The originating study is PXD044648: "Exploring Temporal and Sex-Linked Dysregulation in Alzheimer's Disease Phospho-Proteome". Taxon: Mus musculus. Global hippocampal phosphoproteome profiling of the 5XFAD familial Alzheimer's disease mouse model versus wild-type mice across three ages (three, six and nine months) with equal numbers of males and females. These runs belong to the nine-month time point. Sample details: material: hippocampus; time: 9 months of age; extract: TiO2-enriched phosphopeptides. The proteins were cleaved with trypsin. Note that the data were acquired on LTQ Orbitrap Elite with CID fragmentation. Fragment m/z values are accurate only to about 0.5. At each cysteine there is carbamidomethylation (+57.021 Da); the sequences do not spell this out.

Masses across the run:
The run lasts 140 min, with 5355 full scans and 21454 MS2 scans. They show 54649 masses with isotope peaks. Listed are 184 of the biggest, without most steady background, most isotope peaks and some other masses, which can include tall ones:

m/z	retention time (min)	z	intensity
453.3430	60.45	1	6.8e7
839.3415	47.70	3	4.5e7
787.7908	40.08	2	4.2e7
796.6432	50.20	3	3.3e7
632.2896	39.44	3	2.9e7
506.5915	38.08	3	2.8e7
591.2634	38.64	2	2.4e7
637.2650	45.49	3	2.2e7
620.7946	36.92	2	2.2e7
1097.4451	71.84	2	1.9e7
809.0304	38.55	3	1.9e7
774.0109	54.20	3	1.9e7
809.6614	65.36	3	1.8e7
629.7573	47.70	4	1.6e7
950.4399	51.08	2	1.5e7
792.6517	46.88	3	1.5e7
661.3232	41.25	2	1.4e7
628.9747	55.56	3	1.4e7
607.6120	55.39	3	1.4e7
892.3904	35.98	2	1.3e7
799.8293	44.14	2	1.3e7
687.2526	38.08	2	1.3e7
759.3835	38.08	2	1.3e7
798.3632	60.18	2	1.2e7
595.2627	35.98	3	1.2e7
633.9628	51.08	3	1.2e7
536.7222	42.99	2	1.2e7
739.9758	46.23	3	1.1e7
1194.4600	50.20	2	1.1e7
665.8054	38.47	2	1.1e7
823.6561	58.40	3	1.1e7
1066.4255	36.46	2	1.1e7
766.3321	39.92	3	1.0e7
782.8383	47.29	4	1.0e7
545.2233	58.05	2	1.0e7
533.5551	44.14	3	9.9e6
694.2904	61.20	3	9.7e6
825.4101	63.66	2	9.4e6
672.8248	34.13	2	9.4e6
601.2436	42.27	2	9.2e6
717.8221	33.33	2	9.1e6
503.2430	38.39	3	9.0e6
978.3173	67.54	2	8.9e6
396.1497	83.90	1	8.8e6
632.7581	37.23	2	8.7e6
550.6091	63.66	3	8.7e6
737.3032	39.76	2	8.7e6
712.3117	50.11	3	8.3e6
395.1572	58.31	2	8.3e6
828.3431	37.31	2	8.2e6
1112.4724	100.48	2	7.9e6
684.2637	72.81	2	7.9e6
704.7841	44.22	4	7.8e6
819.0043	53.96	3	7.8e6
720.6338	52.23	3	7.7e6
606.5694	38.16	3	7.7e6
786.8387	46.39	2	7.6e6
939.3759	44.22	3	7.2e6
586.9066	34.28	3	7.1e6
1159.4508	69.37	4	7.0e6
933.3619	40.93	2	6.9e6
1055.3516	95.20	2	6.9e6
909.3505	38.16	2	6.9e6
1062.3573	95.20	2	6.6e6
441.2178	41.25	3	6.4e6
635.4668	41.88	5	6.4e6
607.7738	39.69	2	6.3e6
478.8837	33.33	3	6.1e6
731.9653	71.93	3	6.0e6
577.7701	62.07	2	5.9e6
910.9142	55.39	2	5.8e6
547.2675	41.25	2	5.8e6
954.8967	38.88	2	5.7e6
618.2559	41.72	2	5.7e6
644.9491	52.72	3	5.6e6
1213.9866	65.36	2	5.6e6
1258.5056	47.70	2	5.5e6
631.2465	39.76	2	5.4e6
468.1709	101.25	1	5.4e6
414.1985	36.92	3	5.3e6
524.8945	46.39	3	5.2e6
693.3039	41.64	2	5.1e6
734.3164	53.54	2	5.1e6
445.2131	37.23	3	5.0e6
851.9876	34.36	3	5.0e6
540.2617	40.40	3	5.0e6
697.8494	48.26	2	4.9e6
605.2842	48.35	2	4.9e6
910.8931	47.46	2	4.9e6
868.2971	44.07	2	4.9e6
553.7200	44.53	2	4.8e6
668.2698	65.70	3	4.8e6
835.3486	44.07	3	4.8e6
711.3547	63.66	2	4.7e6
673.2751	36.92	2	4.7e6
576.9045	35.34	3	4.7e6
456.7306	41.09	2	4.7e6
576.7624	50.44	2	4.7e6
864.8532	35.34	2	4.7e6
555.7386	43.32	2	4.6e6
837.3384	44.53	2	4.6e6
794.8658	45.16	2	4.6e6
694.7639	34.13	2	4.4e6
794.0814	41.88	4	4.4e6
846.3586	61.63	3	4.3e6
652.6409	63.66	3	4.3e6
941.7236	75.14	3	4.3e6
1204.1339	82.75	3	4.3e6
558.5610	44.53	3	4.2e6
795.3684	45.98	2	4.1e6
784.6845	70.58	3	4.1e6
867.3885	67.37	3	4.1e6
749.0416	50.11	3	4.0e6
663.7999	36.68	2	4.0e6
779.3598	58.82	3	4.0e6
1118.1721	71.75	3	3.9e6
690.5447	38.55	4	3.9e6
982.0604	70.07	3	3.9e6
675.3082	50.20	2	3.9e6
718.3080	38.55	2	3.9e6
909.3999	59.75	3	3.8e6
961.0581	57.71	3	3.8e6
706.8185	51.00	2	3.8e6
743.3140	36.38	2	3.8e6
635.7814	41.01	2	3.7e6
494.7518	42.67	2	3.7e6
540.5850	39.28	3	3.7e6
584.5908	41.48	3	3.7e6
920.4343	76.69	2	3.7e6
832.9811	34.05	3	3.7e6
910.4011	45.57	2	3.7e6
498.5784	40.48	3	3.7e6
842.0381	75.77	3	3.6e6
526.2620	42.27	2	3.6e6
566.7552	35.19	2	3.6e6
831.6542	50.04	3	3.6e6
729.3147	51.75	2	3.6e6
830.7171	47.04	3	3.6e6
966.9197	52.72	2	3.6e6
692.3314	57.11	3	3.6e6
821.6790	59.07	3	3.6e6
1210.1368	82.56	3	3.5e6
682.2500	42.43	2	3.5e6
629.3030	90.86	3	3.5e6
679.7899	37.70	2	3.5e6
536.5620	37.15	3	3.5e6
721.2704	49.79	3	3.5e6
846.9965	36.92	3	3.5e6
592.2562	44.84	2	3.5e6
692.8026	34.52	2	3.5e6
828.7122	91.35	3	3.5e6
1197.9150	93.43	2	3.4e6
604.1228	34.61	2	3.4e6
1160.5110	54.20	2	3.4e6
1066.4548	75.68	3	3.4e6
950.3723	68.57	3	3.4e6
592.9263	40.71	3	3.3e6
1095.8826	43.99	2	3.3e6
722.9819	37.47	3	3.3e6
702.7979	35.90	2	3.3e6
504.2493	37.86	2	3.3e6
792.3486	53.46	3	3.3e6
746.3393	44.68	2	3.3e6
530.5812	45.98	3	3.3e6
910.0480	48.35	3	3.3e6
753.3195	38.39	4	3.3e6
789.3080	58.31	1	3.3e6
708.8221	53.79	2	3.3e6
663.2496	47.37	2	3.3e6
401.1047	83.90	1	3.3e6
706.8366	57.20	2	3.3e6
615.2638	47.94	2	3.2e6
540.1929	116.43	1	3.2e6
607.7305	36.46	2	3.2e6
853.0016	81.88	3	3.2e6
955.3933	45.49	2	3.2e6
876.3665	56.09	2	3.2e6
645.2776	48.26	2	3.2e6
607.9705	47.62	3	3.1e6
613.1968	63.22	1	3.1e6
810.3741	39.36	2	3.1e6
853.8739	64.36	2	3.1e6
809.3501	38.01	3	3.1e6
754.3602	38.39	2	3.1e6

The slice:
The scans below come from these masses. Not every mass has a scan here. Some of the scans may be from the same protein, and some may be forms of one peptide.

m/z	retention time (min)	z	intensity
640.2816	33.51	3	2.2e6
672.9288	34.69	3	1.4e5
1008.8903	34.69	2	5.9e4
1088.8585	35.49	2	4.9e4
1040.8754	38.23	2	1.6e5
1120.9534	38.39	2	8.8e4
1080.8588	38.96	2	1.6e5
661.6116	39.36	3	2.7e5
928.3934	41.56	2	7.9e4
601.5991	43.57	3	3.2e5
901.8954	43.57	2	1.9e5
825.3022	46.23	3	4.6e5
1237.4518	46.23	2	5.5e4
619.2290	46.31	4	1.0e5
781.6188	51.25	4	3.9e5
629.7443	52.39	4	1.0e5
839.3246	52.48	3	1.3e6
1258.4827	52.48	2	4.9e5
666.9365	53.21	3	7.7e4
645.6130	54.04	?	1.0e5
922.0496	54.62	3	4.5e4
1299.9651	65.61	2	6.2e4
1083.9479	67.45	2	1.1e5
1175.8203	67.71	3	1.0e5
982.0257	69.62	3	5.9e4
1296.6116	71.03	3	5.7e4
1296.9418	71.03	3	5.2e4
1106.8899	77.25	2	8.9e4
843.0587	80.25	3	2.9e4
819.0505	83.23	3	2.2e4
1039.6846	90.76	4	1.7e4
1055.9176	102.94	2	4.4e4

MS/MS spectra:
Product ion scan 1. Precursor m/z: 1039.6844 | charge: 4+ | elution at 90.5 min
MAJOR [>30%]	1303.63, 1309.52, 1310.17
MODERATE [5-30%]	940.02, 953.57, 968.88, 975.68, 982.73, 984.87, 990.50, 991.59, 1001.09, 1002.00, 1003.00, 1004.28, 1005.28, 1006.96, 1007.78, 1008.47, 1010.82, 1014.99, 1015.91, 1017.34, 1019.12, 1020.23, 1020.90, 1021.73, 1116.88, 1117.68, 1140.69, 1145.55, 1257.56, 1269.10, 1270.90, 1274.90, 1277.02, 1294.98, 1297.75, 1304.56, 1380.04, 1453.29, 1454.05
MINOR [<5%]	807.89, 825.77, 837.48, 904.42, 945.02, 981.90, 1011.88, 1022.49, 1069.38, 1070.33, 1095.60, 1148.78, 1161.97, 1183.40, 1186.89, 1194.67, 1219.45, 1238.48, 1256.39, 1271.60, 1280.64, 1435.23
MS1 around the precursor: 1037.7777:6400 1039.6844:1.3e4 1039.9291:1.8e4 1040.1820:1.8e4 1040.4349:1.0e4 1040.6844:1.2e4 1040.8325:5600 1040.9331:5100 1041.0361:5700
Peptide: no reliable match

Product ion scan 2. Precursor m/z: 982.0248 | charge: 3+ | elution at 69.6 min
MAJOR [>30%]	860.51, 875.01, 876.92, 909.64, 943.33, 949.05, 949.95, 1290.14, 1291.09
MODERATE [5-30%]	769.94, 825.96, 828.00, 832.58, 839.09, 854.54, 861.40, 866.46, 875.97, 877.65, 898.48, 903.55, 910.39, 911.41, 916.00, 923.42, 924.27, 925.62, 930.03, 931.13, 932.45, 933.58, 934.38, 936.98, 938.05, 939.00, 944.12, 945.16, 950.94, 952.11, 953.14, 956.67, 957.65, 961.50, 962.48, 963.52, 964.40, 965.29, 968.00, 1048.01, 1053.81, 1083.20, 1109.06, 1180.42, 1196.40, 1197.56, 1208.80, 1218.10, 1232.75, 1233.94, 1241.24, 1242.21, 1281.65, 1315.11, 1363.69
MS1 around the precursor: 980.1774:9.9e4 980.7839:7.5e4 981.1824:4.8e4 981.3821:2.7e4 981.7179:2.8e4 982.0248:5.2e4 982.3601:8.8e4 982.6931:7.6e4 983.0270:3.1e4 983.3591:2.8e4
Peptide: SMFPSCEGTAQPLDNS(+79.97)MGDS(+79.97)DCLHK 0.75 or something else 0.25
Source protein: Cannabinoid receptor 1 (Cnr1, P47746), if the peptide is right
Fragment ions: 769.94 is y(12)++, 860.51 is y(22)+++, 875.01 is y(14)++, 909.64 is y(23)+++, 949.05 is parent-H3PO4+++, 1053.81 is y(18)++ or b(19)++, 1109.06 is y(19)-H2O++, 1196.40 is b(11)+, 1197.56 is b(11)+ isotope, 1241.24 is y(22)-H3PO4++ or y(21)++, 1290.14 is y(22)++, 1363.69 is y(23)++

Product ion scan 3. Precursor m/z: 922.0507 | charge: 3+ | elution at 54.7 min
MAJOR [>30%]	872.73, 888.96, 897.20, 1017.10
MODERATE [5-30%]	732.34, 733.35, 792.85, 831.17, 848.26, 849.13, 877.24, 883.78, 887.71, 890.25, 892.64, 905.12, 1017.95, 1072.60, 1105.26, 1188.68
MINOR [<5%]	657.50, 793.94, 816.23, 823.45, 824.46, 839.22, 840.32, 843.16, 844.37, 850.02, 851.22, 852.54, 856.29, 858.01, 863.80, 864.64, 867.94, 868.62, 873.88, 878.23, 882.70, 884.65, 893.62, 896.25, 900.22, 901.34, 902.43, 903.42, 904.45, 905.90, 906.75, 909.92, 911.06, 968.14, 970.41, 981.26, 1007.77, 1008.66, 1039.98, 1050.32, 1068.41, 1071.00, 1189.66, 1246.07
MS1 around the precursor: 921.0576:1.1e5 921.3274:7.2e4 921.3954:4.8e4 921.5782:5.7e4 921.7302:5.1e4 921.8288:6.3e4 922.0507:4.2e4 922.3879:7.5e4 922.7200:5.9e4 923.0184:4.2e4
Peptide: DGEQS(+79.97)PSEASPSAQAGPENIPEPM(+15.99)SR 0.50 or DGEQSPS(+79.97)EASPSAQAGPENIPEPM(+15.99)SR 0.05 or something else 0.45
Source protein: Trafficking protein particle complex subunit 12 (Trappc12, Q8K2L8), if the peptide is right
Fragment ions for the first candidate: 732.34 is y(6)+, 733.35 is y(6)+ isotope, 888.96 is parent-H3PO4+++, 892.64 is y(17)++, 970.41 is b(10)-H3PO4+, 981.26 is b(9)+, 1017.10 is b(20)++, 1068.41 is b(10)+

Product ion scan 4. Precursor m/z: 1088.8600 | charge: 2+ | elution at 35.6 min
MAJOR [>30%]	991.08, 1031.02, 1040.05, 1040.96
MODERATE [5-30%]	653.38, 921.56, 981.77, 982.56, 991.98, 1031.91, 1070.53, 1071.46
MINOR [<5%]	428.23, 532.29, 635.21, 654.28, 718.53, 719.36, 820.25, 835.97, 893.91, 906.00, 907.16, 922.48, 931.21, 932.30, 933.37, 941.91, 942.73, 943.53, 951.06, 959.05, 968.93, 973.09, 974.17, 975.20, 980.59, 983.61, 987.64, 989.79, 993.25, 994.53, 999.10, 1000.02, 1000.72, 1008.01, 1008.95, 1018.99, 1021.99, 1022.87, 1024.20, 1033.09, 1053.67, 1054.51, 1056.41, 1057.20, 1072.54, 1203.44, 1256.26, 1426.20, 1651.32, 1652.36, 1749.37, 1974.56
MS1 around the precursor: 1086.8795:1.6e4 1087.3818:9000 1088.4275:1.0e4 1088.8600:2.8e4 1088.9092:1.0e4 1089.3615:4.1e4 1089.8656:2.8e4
Peptide: FY(+79.97)DEIY(+79.97)FDSDSEDEDK 0.40 or FYDEIY(+79.97)FDS(+79.97)DSEDEDK 0.15 or FYDEIYFDS(+79.97)DS(+79.97)EDEDK 0.10 or FY(+79.97)DEIYFDS(+79.97)DSEDEDK 0.10 or something else 0.25
Source protein: E2F-associated phosphoprotein (Eapp, Q5BU09), if the peptide is right
Fragment ions for the first candidate: 907.16 is y(8)-NH3+, 973.09 is b(6)-H2O+, 991.08 is b(6)+, 991.98 is b(6)+ isotope

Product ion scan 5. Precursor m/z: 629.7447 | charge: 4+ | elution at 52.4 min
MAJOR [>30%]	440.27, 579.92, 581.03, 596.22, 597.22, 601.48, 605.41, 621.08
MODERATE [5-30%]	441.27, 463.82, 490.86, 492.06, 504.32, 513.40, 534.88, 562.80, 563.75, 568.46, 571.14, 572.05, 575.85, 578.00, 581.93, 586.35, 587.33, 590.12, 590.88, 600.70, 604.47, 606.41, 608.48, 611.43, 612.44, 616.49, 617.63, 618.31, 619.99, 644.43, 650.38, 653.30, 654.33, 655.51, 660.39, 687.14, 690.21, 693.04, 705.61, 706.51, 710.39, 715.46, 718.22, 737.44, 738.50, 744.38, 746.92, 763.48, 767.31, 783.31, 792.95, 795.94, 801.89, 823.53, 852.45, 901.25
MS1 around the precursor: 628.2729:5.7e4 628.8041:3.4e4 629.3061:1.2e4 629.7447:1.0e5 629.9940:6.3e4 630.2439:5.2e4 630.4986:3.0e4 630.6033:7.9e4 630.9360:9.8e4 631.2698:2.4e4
Peptide: (+42.01)-ADGDS(+79.97)GS(+79.97)ERGGGGGGGGGPGGFQPAPR 0.99
Source protein: Transcriptional regulator protein Pur-beta (Purb, O35295)
Fragment ions: 440.27 is y(4)+, 441.27 is y(4)+ isotope, 568.46 is y(5)+, 575.85 is b(12)-H3PO4++ or y(20)+++, 578.00 is y(13)++, 596.22 is b(11)++, 604.47 is b(13)-H3PO4++, 605.41 is parent-H3PO4++++, 653.30 is b(13)++, 690.21 is b(16)-H3PO4++, 710.39 is b(15)++, 715.46 is y(6)+, 746.92 is b(18)-H3PO4++, 767.31 is b(17)++, 852.45 is b(21)-H3PO4++

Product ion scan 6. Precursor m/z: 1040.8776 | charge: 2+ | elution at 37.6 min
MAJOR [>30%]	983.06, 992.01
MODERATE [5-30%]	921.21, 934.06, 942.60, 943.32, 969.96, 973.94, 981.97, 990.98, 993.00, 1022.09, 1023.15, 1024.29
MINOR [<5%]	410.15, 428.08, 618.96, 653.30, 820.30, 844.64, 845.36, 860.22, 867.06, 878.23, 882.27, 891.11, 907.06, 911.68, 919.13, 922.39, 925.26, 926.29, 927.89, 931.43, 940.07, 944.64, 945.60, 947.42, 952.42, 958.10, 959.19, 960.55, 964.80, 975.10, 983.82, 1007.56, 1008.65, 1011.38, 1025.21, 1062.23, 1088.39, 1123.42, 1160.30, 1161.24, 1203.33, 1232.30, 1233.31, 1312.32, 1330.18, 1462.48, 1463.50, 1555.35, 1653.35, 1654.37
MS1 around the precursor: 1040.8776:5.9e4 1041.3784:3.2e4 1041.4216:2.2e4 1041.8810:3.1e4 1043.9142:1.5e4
Peptide: AMGDEDS(+79.97)GDSDTS(+79.97)PKPSPK 0.55 or AMGDEDSGDS(+79.97)DTS(+79.97)PKPSPK 0.35
Source protein: Disks large-associated protein 1 (Dlgap1, Q9D415)
Fragment ions for the first candidate: 428.08 is y(4)+, 653.30 is y(6)+, 860.22 is b(9)-H3PO4+, 891.11 is y(17)-H3PO4++, 921.21 is y(8)+, 922.39 is y(8)+ isotope, 958.10 is b(9)+, 992.01 is parent-H3PO4++, 1062.23 is b(11)-H3PO4+, 1123.42 is y(10)+, 1160.30 is b(11)+, 1161.24 is b(11)+ isotope, 1330.18 is b(13)-H3PO4+, 1462.48 is y(13)+, 1463.50 is y(13)+ isotope, 1555.35 is b(15)-H3PO4+, 1653.35 is b(15)+, 1654.37 is b(15)+ isotope

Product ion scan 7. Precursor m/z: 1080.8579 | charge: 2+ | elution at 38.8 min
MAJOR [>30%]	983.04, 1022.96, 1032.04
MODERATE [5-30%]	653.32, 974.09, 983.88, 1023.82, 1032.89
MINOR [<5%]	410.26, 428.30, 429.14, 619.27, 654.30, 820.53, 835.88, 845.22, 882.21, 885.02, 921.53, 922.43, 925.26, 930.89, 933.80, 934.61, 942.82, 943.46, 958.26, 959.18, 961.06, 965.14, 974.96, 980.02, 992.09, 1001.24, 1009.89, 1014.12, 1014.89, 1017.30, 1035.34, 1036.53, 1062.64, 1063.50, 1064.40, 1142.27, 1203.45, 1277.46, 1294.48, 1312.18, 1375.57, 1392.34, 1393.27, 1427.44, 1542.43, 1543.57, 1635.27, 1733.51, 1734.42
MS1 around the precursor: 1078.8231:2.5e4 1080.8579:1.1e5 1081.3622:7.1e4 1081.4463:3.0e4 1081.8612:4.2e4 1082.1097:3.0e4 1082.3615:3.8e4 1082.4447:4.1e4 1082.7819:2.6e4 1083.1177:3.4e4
Peptide: not identified

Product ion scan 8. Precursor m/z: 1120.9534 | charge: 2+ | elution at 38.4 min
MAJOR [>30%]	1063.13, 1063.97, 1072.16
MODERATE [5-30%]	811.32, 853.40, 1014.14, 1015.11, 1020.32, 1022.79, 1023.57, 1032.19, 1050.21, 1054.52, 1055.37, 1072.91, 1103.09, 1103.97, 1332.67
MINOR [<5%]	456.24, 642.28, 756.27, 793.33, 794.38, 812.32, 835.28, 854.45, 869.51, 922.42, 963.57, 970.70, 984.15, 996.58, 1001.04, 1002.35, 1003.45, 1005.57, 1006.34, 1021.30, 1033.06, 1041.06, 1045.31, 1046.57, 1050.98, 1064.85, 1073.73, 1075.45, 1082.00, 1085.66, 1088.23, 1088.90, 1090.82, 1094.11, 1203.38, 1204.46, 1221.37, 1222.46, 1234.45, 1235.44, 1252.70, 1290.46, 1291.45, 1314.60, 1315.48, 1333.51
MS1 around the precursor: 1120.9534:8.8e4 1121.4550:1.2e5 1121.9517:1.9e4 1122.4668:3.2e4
Peptide: DSLSTHTS(+79.97)PSQS(+79.97)PNSVHGSR 0.60 or DSLS(+79.97)THTSPSQS(+79.97)PNSVHGSR 0.20 or DSLSTHT(+79.97)SPSQS(+79.97)PNSVHGSR 0.05 or DSLST(+79.97)HTSPSQS(+79.97)PNSVHGSR 0.05
Source protein: Rabenosyn-5 (Rbsn, Q80Y56)
Fragment ions for the first candidate: 456.24 is y(4)+, 811.32 is b(8)-H3PO4+, 812.32 is b(8)-H3PO4+ isotope, 853.40 is y(8)+, 854.45 is y(8)+ isotope, 922.42 is y(9)-H3PO4+, 963.57 is y(17)++, 1002.35 is y(9)-H2O+, 1020.32 is y(9)+, 1021.30 is y(9)+ isotope, 1050.21 is y(10)-H3PO4+, 1054.52 is y(19)-H2O++, 1063.13 is y(19)++, 1072.16 is parent-H3PO4++, 1203.38 is b(11)-H2O+, 1221.37 is b(11)+, 1222.46 is b(11)+ isotope, 1234.45 is y(12)-H3PO4+, 1235.44 is y(11)+, 1290.46 is b(12)-H3PO4+, 1291.45 is b(12)-H3PO4+ isotope, 1332.67 is y(12)+, 1333.51 is y(12)+ isotope

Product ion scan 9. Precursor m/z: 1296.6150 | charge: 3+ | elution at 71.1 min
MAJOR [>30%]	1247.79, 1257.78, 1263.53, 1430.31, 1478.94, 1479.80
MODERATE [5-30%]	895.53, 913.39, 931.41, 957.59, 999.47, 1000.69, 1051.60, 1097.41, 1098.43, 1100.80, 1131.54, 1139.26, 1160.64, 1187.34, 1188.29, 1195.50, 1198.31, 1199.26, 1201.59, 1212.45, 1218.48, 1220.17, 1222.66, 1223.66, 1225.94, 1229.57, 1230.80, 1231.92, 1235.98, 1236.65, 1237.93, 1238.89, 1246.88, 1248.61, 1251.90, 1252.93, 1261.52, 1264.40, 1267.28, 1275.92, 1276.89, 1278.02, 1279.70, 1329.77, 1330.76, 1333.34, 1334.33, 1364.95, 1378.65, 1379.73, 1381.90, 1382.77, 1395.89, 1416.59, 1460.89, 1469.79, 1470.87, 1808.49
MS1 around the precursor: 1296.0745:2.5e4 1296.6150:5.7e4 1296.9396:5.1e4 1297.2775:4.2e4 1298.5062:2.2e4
Peptide: ALDEVTSSQPPPPPPPPPPTQEAQETTPS(+79.97)LDEELSK as its M+1 isotope 0.55 or ALDEVTSSQPPPPPPPPPPTQEAQETTPSLDEELS(+79.97)K as its M+1 isotope 0.30 or something else 0.15
Source protein: Drebrin (Dbn1, Q9QXS6)
Fragment ions for the first candidate: 913.39 is b(9)-H2O+, 931.41 is b(9)+, 999.47 is y(9)-H3PO4+, 1097.41 is y(9)+, 1098.43 is y(9)+ isotope, 1139.26 is y(20)++, 1187.34 is y(21)++ or y(22)-H3PO4++, 1198.31 is y(10)+, 1199.26 is y(10)+ isotope, 1201.59 is y(11)-H3PO4+, 1222.66 is b(12)+, 1223.66 is b(12)+ isotope, 1235.98 is y(22)++, 1263.53 is parent-H3PO4+++, 1333.34 is y(24)++, 1381.90 is y(25)++, 1395.89 is b(27)++, 1416.59 is b(14)+, 1430.31 is y(26)++, 1478.94 is y(27)++ or b(29)-H3PO4++

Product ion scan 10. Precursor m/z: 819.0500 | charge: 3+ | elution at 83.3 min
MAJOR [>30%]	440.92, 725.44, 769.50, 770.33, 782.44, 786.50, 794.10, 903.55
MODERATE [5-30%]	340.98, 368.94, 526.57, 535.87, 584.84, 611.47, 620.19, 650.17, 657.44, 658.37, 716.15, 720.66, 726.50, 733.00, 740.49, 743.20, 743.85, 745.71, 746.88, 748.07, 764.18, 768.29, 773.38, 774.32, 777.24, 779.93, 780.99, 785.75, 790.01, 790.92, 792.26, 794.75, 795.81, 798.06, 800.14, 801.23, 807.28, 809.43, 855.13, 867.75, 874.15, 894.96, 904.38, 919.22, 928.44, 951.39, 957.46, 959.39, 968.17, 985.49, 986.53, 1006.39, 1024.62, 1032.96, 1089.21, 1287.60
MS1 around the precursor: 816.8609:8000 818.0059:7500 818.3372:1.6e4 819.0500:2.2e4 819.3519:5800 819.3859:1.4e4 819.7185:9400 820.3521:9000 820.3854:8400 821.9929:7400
Peptide: DYEIENQNPLAS(+79.97)PTNTLLGSAK 0.75 or DYEIENQNPLASPTNTLLGS(+79.97)AK 0.10 or something else 0.15
Source protein: FMR1-interacting protein NUFIP2 (Nufip2, Q5F2E7)
Fragment ions for the first candidate: 535.87 is y(11)-H3PO4++, 584.84 is y(11)++, 620.19 is y(12)++, 650.17 is b(5)+, 725.44 is y(14)++, 764.18 is b(6)+, 782.44 is y(15)++, 786.50 is parent-H3PO4+++, 903.55 is y(17)++, 919.22 is y(18)-H3PO4++, 968.17 is y(18)++, 1006.39 is b(8)+, 1024.62 is y(19)++, 1089.21 is y(20)++, 1287.60 is b(11)+

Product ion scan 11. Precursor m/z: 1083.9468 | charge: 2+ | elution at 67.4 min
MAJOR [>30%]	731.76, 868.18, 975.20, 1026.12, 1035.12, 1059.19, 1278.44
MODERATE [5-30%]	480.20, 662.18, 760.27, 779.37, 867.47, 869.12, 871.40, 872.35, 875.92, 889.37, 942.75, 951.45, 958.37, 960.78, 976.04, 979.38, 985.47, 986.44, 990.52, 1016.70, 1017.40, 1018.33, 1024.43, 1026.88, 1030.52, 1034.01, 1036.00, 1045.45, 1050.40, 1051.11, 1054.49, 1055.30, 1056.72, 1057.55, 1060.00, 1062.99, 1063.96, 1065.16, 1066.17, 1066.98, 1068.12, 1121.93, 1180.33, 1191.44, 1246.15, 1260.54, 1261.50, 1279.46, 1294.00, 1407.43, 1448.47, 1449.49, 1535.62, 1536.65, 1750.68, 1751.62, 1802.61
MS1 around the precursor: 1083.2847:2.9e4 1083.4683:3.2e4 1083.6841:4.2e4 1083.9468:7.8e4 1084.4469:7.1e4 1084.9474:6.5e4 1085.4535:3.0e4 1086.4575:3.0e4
Peptide: GDMISQSGLSNST(+79.97)ESLDSMK 0.35 or GDMISQSGLSNSTES(+79.97)LDSMK 0.35 or GDMISQSGLSNS(+79.97)TESLDSMK 0.20
Source protein: Disks large-associated protein 1 (Dlgap1, Q9D415)
Fragment ions for the first candidate: 480.20 is y(4)+, 662.18 is y(6)-H2O+, 871.40 is b(9)-H2O+, 875.92 is y(16)++, 889.37 is b(9)+, 958.37 is b(10)-H2O+, 979.38 is y(9)-H3PO4+, 990.52 is y(8)+, 1035.12 is parent-H3PO4++, 1191.44 is y(10)+, 1260.54 is b(13)-H3PO4+, 1278.44 is y(11)+, 1279.46 is y(11)+ isotope, 1448.47 is y(13)+, 1449.49 is y(13)+ isotope, 1535.62 is y(14)+, 1536.65 is y(14)+ isotope, 1750.68 is y(16)+, 1751.62 is y(16)+ isotope, 1802.61 is b(17)+

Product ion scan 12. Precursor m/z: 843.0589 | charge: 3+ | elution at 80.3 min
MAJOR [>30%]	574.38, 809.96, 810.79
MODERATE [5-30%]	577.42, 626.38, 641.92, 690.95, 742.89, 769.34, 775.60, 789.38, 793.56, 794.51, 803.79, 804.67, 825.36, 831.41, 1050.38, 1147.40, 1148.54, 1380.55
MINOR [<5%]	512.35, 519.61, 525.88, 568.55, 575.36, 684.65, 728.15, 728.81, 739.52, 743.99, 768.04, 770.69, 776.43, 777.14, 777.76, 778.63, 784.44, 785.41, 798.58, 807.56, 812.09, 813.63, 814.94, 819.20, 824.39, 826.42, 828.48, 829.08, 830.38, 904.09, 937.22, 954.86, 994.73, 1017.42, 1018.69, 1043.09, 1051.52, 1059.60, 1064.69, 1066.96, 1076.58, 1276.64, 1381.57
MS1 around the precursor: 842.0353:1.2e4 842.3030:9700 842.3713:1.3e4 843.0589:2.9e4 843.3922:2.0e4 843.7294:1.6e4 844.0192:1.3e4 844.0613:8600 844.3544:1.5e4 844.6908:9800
Peptide: S(+79.97)RSERDVLLDEPPQGLYDAMR 0.60 or SRS(+79.97)ERDVLLDEPPQGLYDAMR 0.35
Source protein: Solute carrier family 18 member 3 (Slc18a3, Q3TYJ1)
Fragment ions for the first candidate: 574.38 is y(10)++, 577.42 is b(10)-H3PO4++, 626.38 is b(10)++, 641.92 is b(11)-H3PO4++, 690.95 is b(11)++, 810.79 is parent-H3PO4+++, 825.36 is y(7)+, 826.42 is y(7)+ isotope, 831.41 is b(15)-H3PO4++, 1147.40 is y(10)+, 1148.54 is y(10)+ isotope, 1276.64 is y(11)+, 1380.55 is b(11)+, 1381.57 is b(11)+ isotope

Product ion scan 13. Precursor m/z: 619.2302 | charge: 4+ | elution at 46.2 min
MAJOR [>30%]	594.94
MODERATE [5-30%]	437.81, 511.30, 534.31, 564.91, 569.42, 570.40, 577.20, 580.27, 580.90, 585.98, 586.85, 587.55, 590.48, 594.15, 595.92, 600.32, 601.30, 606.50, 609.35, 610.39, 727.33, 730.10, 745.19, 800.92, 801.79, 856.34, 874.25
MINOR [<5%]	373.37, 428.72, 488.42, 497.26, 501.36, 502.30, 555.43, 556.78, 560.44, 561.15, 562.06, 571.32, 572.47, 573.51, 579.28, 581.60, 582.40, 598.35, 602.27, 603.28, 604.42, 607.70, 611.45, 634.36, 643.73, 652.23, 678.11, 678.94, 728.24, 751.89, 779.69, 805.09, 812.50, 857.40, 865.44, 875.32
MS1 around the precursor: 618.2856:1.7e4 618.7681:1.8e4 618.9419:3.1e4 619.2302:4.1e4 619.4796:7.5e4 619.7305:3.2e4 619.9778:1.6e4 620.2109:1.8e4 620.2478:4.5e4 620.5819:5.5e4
Peptide: RIACDEEFS(+79.97)DS(+79.97)EDEGEGGRR 0.90
Source protein: Histone deacetylase 2 (Hdac2, P70288)
Fragment ions: 437.81 is b(7)++, 501.36 is b(4)+, 511.30 is b(8)++, 534.31 is y(13)+++, 594.94 is parent-H3PO4++++, 745.19 is b(6)+, 800.92 is y(13)++

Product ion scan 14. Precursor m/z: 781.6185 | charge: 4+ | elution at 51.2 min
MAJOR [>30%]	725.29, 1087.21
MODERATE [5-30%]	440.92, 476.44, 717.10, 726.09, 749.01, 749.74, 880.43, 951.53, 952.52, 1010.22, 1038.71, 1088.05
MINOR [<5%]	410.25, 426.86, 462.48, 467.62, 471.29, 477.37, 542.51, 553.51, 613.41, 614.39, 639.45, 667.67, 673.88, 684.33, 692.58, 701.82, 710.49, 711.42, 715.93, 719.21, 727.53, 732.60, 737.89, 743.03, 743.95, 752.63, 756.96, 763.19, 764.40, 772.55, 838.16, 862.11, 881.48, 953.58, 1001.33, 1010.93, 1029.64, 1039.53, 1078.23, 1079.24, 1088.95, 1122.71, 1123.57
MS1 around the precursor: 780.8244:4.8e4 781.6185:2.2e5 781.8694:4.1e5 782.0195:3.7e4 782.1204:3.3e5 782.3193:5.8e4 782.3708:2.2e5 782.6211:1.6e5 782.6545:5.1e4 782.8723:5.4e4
Peptide: KAEAAAAPAVAPGPAQPGHVS(+79.97)PTPATTS(+79.97)PGEK 0.50 or KAEAAAAPAVAPGPAQPGHVS(+79.97)PT(+79.97)PATTSPGEK 0.20 or KAEAAAAPAVAPGPAQPGHVSPT(+79.97)PATTS(+79.97)PGEK 0.10 or KAEAAAAPAVAPGPAQPGHVS(+79.97)PTPATT(+79.97)SPGEK 0.05 or something else 0.15
Source protein: Numb-like protein (Numbl, O08919), if the peptide is right
Fragment ions for the first candidate: 440.92 is b(10)++, 476.44 is b(11)++, 553.51 is b(13)++, 613.41 is b(7)+, 614.39 is b(7)+ isotope, 725.29 is y(21)+++, 749.01 is y(22)+++, 749.74 is b(17)++, 862.11 is y(16)++, 880.43 is b(10)+, 881.48 is b(10)+ isotope, 951.53 is b(11)+, 952.52 is b(11)+ isotope, 1010.22 is y(19)++, 1087.21 is y(21)++

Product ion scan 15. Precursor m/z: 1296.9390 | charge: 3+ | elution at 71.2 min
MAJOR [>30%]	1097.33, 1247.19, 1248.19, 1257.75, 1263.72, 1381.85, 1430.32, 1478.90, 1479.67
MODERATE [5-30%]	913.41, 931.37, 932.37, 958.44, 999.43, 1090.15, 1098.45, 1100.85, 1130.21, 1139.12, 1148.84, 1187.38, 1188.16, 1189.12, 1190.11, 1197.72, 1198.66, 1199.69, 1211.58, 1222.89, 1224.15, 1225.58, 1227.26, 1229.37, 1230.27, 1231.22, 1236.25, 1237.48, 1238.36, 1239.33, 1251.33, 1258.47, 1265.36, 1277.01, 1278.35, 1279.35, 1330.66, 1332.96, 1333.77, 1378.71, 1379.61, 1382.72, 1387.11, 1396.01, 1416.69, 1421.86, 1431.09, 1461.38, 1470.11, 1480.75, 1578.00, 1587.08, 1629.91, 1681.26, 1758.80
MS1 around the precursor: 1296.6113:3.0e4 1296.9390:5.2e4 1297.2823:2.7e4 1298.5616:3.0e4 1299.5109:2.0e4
Peptide: ALDEVTSSQPPPPPPPPPPTQEAQETTPS(+79.97)LDEELSK as its M+2 isotope 0.45 or ALDEVTSSQPPPPPPPPPPTQEAQETTPSLDEELS(+79.97)K as its M+2 isotope 0.20 or ALDEVTSSQPPPPPPPPPPTQEAQ(+0.98)ETTPS(+79.97)LDEELSK as its M+1 isotope 0.05 or ALDEVTSSQPPPPPPPPPPTQ(+0.98)EAQETTPS(+79.97)LDEELSK as its M+1 isotope 0.05 or something else 0.25
Source protein: Drebrin (Dbn1, Q9QXS6)
Fragment ions for the first candidate: 913.41 is b(9)-H2O+, 931.37 is b(9)+, 932.37 is b(9)+ isotope, 999.43 is y(9)-H3PO4+, 1090.15 is y(20)-H3PO4++, 1097.33 is y(9)+, 1098.45 is y(9)+ isotope, 1139.12 is y(20)++, 1187.38 is y(22)-H3PO4++ or y(21)++, 1198.66 is y(10)+, 1199.69 is y(10)+ isotope, 1236.25 is y(22)++, 1263.72 is parent-H3PO4+++, 1330.66 is y(12)-H3PO4+, 1332.96 is y(25)-H3PO4++ or y(24)++, 1381.85 is y(25)++, 1396.01 is b(27)++, 1416.69 is b(14)+, 1430.32 is y(26)++, 1478.90 is y(27)++ or b(29)-H3PO4++, 1629.91 is y(30)++

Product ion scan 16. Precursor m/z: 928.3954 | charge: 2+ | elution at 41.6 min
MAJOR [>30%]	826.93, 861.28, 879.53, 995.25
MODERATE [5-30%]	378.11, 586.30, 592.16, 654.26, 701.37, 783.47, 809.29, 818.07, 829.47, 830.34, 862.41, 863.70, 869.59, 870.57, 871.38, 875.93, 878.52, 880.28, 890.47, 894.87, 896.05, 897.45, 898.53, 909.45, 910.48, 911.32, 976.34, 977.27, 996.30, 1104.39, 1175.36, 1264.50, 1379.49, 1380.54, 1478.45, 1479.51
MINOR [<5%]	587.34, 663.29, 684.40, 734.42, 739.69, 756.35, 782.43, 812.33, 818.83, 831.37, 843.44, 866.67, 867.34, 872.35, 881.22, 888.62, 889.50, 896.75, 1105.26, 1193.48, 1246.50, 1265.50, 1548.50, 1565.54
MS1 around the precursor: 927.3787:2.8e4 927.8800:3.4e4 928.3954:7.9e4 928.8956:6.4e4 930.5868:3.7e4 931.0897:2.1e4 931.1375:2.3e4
Peptide: RAQTGS(+79.97)AGADPTADVSGQS 0.55 or RAQT(+79.97)GSAGADPTADVSGQS 0.45
Source protein: CLIP-associating protein 2 (Clasp2, Q8BRT1)
Fragment ions for the first candidate: 378.11 is y(4)+, 592.16 is y(6)+, 654.26 is b(7)-H3PO4+, 782.43 is b(9)-H3PO4+, 809.29 is b(8)+, 826.93 is b(18)-H3PO4++, 843.44 is y(9)-H2O+, 861.28 is y(9)+, 862.41 is y(9)+ isotope, 875.93 is b(18)++, 879.53 is parent-H3PO4++, 897.45 is b(10)-H3PO4+, 976.34 is y(10)+, 995.25 is b(10)+, 996.30 is b(10)+ isotope, 1104.39 is y(12)+, 1105.26 is y(12)+ isotope, 1193.48 is b(12)+, 1246.50 is b(13)-H2O+, 1264.50 is b(13)+, 1265.50 is b(13)+ isotope, 1379.49 is b(14)+, 1380.54 is b(15)-H3PO4+, 1478.45 is b(15)+, 1479.51 is b(15)+ isotope, 1548.50 is b(16)-NH3+, 1565.54 is b(16)+

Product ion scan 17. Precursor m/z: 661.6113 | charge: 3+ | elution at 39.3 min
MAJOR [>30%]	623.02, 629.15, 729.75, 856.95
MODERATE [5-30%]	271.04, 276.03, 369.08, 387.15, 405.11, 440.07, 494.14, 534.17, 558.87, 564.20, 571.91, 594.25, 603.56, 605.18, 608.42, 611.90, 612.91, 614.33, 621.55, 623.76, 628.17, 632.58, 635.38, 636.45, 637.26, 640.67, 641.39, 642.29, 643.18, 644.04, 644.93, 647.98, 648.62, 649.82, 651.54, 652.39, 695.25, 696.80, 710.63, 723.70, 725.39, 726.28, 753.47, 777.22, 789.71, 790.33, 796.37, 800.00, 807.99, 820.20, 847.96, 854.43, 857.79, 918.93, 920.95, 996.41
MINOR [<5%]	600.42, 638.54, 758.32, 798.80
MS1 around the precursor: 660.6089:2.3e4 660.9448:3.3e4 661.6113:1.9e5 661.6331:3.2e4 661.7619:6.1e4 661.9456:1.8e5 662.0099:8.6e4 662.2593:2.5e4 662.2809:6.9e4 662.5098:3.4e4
Peptide: AAQPPTETAES(+79.97)SQAEEEK 0.75 or AAQPPTETAESS(+79.97)QAEEEK 0.20
Source protein: Neuromodulin (Gap43, P06837)
Fragment ions for the first candidate: 271.04 is b(3)+, 276.03 is y(2)+, 387.15 is y(3)-H2O+, 405.11 is y(3)+, 534.17 is y(4)+, 558.87 is y(9)++, 594.25 is y(10)++, 605.18 is y(5)+, 629.15 is parent-H3PO4+++, 640.67 is b(13)-H3PO4++, 644.93 is y(11)++, 695.25 is b(7)+, 725.39 is b(14)++, 789.71 is b(15)++, 796.37 is b(8)+, 807.99 is y(15)-H3PO4++, 820.20 is y(7)+, 847.96 is y(15)-H2O++, 854.43 is b(16)++, 856.95 is y(15)++, 918.93 is b(17)++, 920.95 is y(16)++, 996.41 is b(10)+

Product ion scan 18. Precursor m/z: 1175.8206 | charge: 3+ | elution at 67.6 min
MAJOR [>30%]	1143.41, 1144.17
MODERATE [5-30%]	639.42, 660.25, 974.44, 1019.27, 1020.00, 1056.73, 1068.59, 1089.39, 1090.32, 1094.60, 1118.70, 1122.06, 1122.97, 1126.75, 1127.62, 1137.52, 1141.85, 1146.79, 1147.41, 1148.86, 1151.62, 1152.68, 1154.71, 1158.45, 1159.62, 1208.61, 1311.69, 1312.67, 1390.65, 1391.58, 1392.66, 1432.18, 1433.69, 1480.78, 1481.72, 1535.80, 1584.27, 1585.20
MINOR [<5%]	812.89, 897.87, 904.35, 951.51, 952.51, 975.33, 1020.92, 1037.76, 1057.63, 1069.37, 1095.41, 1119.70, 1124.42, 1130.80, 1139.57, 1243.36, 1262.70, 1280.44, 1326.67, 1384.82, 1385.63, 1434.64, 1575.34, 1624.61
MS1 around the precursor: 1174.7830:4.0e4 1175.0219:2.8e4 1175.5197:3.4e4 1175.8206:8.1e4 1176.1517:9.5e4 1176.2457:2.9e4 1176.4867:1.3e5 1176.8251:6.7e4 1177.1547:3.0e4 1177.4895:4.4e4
Peptide: M(+15.99)LPHAPGVQMQAIPEDAVHEDS(+79.97)GDEDGEDPDK 0.80 or MLPHAPGVQM(+15.99)QAIPEDAVHEDS(+79.97)GDEDGEDPDK 0.10
Source protein: Histone deacetylase 2 (Hdac2, P70288)
Fragment ions for the first candidate: 660.25 is y(6)+, 897.87 is y(16)++, 904.35 is y(8)+, 951.51 is b(18)++, 1020.00 is y(18)++ or b(19)++, 1068.59 is y(19)++, 1089.39 is y(30)+++, 1143.41 is parent-H3PO4+++, 1151.62 is y(21)-H2O++, 1243.36 is y(11)+, 1262.70 is b(24)-H3PO4++, 1311.69 is b(24)++, 1384.82 is b(26)-H3PO4++, 1390.65 is b(13)+, 1391.58 is b(13)+ isotope, 1432.18 is y(26)++, 1433.69 is b(26)++, 1480.78 is y(27)++, 1584.27 is b(29)++ or y(30)-H3PO4++

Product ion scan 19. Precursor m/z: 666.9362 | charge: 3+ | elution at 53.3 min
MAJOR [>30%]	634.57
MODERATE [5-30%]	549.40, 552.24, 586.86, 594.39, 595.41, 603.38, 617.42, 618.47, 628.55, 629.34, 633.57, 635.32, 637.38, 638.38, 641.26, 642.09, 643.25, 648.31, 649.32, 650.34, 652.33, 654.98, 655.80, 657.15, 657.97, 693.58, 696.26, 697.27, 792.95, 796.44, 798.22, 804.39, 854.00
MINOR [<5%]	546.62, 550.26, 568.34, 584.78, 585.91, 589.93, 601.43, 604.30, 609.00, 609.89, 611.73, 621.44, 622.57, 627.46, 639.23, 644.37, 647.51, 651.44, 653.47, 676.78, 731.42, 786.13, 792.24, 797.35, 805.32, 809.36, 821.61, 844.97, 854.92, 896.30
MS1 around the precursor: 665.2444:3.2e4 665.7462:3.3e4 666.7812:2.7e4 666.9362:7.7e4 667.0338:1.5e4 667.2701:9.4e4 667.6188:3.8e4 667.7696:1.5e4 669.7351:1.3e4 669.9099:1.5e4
Peptide: YEDNKGS(+79.97)NDSIFDSEAK 0.85 or something else 0.15
Source protein: Cytoplasmic phosphatidylinositol transfer protein 1 (Pitpnc1, Q8K4R4)
Fragment ions: 603.38 is b(11)-H3PO4++, 634.57 is parent-H3PO4+++, 643.25 is b(11)-H2O++, 696.26 is y(6)+, 697.27 is y(6)+ isotope, 809.36 is y(7)+, 854.00 is y(15)++

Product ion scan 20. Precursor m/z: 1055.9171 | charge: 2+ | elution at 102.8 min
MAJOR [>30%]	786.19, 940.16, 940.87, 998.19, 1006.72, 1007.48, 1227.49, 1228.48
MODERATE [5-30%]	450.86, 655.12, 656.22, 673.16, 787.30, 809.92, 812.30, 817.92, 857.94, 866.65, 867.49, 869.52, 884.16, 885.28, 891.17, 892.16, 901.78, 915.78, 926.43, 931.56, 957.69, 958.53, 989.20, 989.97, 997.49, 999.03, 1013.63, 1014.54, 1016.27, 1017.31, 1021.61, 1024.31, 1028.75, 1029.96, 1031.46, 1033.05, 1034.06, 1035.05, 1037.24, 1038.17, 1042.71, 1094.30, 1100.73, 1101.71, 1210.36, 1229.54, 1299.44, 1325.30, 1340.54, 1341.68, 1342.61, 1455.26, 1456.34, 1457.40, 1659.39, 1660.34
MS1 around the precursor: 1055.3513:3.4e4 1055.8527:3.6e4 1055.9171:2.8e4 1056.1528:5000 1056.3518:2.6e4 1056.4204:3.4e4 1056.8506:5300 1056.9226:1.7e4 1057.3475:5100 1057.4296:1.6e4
Peptide: (+42.01)-S(+79.97)DTSEEIPNFEEMFASR 0.50 or (+42.01)-SDTS(+79.97)EEIPNFEEMFASR 0.30 or (+42.01)-SDT(+79.97)SEEIPNFEEMFASR 0.10
Source protein: RNA guanine-N7 methyltransferase activating subunit (Ramac, Q9CQY2)
Fragment ions for the first candidate: 673.16 is b(6)-H3PO4+, 786.19 is b(7)-H3PO4+, 787.30 is b(7)-H3PO4+ isotope, 869.52 is y(7)+, 884.16 is b(7)+, 885.28 is b(7)+ isotope, 997.49 is b(9)-H3PO4+, 1006.72 is parent-H3PO4++, 1016.27 is y(8)+, 1210.36 is y(10)-NH3+, 1227.49 is y(10)+, 1228.48 is y(10)+ isotope, 1340.54 is y(11)+, 1341.68 is y(11)+ isotope

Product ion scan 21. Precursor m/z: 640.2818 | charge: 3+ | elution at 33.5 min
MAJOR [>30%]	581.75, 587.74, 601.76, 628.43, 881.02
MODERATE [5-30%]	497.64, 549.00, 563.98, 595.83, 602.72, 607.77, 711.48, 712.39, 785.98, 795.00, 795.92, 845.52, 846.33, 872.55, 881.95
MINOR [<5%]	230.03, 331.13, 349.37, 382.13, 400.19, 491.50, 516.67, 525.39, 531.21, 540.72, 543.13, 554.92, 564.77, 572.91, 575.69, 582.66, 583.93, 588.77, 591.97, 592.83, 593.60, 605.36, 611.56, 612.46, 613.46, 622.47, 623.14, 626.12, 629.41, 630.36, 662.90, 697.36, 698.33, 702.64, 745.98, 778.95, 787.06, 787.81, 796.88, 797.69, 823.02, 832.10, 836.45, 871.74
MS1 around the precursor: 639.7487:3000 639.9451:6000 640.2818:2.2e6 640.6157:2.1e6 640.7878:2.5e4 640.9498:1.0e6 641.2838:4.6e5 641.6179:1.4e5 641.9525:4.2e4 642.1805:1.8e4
Peptide: unassigned

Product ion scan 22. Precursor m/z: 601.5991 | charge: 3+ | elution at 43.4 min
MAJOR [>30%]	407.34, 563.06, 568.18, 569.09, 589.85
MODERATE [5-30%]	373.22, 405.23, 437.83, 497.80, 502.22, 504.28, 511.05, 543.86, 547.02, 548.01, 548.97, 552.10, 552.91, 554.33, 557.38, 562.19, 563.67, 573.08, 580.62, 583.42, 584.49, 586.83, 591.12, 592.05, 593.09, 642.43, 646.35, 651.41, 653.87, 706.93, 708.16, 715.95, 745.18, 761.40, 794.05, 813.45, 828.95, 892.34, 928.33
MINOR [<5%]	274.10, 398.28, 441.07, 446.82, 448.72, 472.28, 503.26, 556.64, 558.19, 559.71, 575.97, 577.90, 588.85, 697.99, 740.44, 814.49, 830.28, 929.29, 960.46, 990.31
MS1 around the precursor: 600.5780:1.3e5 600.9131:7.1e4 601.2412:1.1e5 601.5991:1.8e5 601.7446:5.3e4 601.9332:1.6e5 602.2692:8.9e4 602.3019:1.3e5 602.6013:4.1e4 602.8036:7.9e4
Peptide: HTEPNETT(+79.97)PLTEPEK 0.95
Source protein: a variant or close relative of Neural cell adhesion molecule 1 (Ncam1, P13595)
Fragment ions: 373.22 is y(3)+, 405.23 is b(7)++, 407.34 is y(7)++, 446.82 is b(8)-H3PO4++, 448.72 is y(8)-H3PO4++, 497.80 is y(8)++, 502.22 is y(4)+, 503.26 is y(4)+ isotope, 552.10 is b(10)-H3PO4++, 562.19 is b(5)-NH3+, 651.41 is b(11)++, 706.93 is b(12)-H2O++, 813.45 is y(7)+, 814.49 is y(7)+ isotope, 828.95 is b(14)++, 892.34 is b(8)-H3PO4+, 990.31 is b(8)+

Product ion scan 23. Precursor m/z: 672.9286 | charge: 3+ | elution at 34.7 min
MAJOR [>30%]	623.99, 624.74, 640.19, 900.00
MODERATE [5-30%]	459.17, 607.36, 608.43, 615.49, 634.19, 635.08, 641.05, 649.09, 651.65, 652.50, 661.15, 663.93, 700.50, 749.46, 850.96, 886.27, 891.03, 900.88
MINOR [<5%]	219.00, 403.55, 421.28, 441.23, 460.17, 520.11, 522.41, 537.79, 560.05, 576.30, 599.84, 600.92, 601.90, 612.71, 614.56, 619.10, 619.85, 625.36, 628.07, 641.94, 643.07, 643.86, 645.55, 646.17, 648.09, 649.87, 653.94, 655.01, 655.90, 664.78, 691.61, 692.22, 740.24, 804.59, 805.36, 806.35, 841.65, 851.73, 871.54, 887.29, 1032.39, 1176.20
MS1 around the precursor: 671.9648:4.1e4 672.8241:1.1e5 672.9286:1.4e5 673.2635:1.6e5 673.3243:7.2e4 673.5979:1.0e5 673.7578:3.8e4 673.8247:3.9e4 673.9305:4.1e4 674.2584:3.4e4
Peptide: AM(+15.99)GDEDS(+79.97)GDSDTSPKPSPK 0.85 or AM(+15.99)GDEDSGDS(+79.97)DTSPKPSPK 0.10
Source protein: Disks large-associated protein 1 (Dlgap1, Q9D415)
Fragment ions for the first candidate: 634.19 is b(13)-H3PO4++, 640.19 is parent-H3PO4+++, 643.07 is y(13)-H3PO4++, 700.50 is y(14)-H3PO4++, 749.46 is y(14)++, 841.65 is y(8)+, 850.96 is y(17)-H3PO4++, 871.54 is y(16)++, 900.00 is y(17)++

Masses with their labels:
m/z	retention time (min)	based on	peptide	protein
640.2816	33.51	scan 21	unknown	-
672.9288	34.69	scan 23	AM(+15.99)GDEDS(+79.97)GDSDTSPKPSPK (site uncertain)	Dlgap1
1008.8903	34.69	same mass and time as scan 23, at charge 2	AM(+15.99)GDEDS(+79.97)GDSDTSPKPSPK (site uncertain)	Dlgap1
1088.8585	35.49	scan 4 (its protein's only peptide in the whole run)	FY(+79.97)DEIY(+79.97)FDSDSEDEDK (only a guess)	Eapp, if the peptide is right (rests on one peptide)
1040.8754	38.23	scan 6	AMGDEDS(+79.97)GDSDTS(+79.97)PKPSPK (site uncertain)	Dlgap1
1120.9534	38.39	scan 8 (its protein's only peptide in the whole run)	DSLSTHTS(+79.97)PSQS(+79.97)PNSVHGSR (site uncertain)	Rbsn (rests on one peptide)
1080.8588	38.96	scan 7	unknown	-
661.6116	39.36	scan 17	AAQPPTETAES(+79.97)SQAEEEK (site uncertain)	Gap43
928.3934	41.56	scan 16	RAQTGS(+79.97)AGADPTADVSGQS (site uncertain)	Clasp2
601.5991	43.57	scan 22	HTEPNETT(+79.97)PLTEPEK	a variant or close relative of Ncam1
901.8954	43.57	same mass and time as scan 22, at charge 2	HTEPNETT(+79.97)PLTEPEK	a variant or close relative of Ncam1
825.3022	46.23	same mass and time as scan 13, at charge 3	RIACDEEFS(+79.97)DS(+79.97)EDEGEGGRR	Hdac2
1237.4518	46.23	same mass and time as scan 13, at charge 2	RIACDEEFS(+79.97)DS(+79.97)EDEGEGGRR	Hdac2
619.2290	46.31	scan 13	RIACDEEFS(+79.97)DS(+79.97)EDEGEGGRR	Hdac2
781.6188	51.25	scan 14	KAEAAAAPAVAPGPAQPGHVS(+79.97)PTPATTS(+79.97)PGEK (uncertain)	Numbl, if the peptide is right
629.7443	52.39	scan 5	(+42.01)-ADGDS(+79.97)GS(+79.97)ERGGGGGGGGGPGGFQPAPR	Purb
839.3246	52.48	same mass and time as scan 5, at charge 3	(+42.01)-ADGDS(+79.97)GS(+79.97)ERGGGGGGGGGPGGFQPAPR	Purb
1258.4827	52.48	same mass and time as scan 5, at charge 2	(+42.01)-ADGDS(+79.97)GS(+79.97)ERGGGGGGGGGPGGFQPAPR	Purb
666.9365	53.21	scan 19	YEDNKGS(+79.97)NDSIFDSEAK	Pitpnc1
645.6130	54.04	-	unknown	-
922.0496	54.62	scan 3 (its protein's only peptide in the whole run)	DGEQS(+79.97)PSEASPSAQAGPENIPEPM(+15.99)SR (uncertain)	Trappc12, if the peptide is right (rests on one peptide)
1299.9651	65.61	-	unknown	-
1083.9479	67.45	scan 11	GDMISQSGLSNST(+79.97)ESLDSMK (site uncertain)	Dlgap1
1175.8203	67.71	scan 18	M(+15.99)LPHAPGVQMQAIPEDAVHEDS(+79.97)GDEDGEDPDK (site uncertain)	Hdac2
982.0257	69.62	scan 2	SMFPSCEGTAQPLDNS(+79.97)MGDS(+79.97)DCLHK (uncertain)	Cnr1, if the peptide is right
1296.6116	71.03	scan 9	ALDEVTSSQPPPPPPPPPPTQEAQETTPS(+79.97)LDEELSK as its M+1 isotope (site uncertain)	Dbn1
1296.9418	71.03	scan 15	ALDEVTSSQPPPPPPPPPPTQEAQETTPS(+79.97)LDEELSK as its M+2 isotope (modification uncertain)	Dbn1
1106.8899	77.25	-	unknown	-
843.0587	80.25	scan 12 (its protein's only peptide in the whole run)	S(+79.97)RSERDVLLDEPPQGLYDAMR (site uncertain)	Slc18a3 (rests on one peptide)
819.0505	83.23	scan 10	DYEIENQNPLAS(+79.97)PTNTLLGSAK (site uncertain)	Nufip2
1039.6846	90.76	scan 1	unknown	-
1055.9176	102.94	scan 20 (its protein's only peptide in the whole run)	(+42.01)-S(+79.97)DTSEEIPNFEEMFASR (site uncertain)	Ramac (rests on one peptide)

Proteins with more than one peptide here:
- Scans 6, 11 and 23: 2 peptides of Disks large-associated protein 1 (Dlgap1, Q9D415). These scans cover residues 356-374 and 594-613 of its 992 residues.
- Scans 13 and 18: 2 peptides of Histone deacetylase 2 (Hdac2, P70288). These scans cover residues 373-404 and 414-433 of its 488 residues.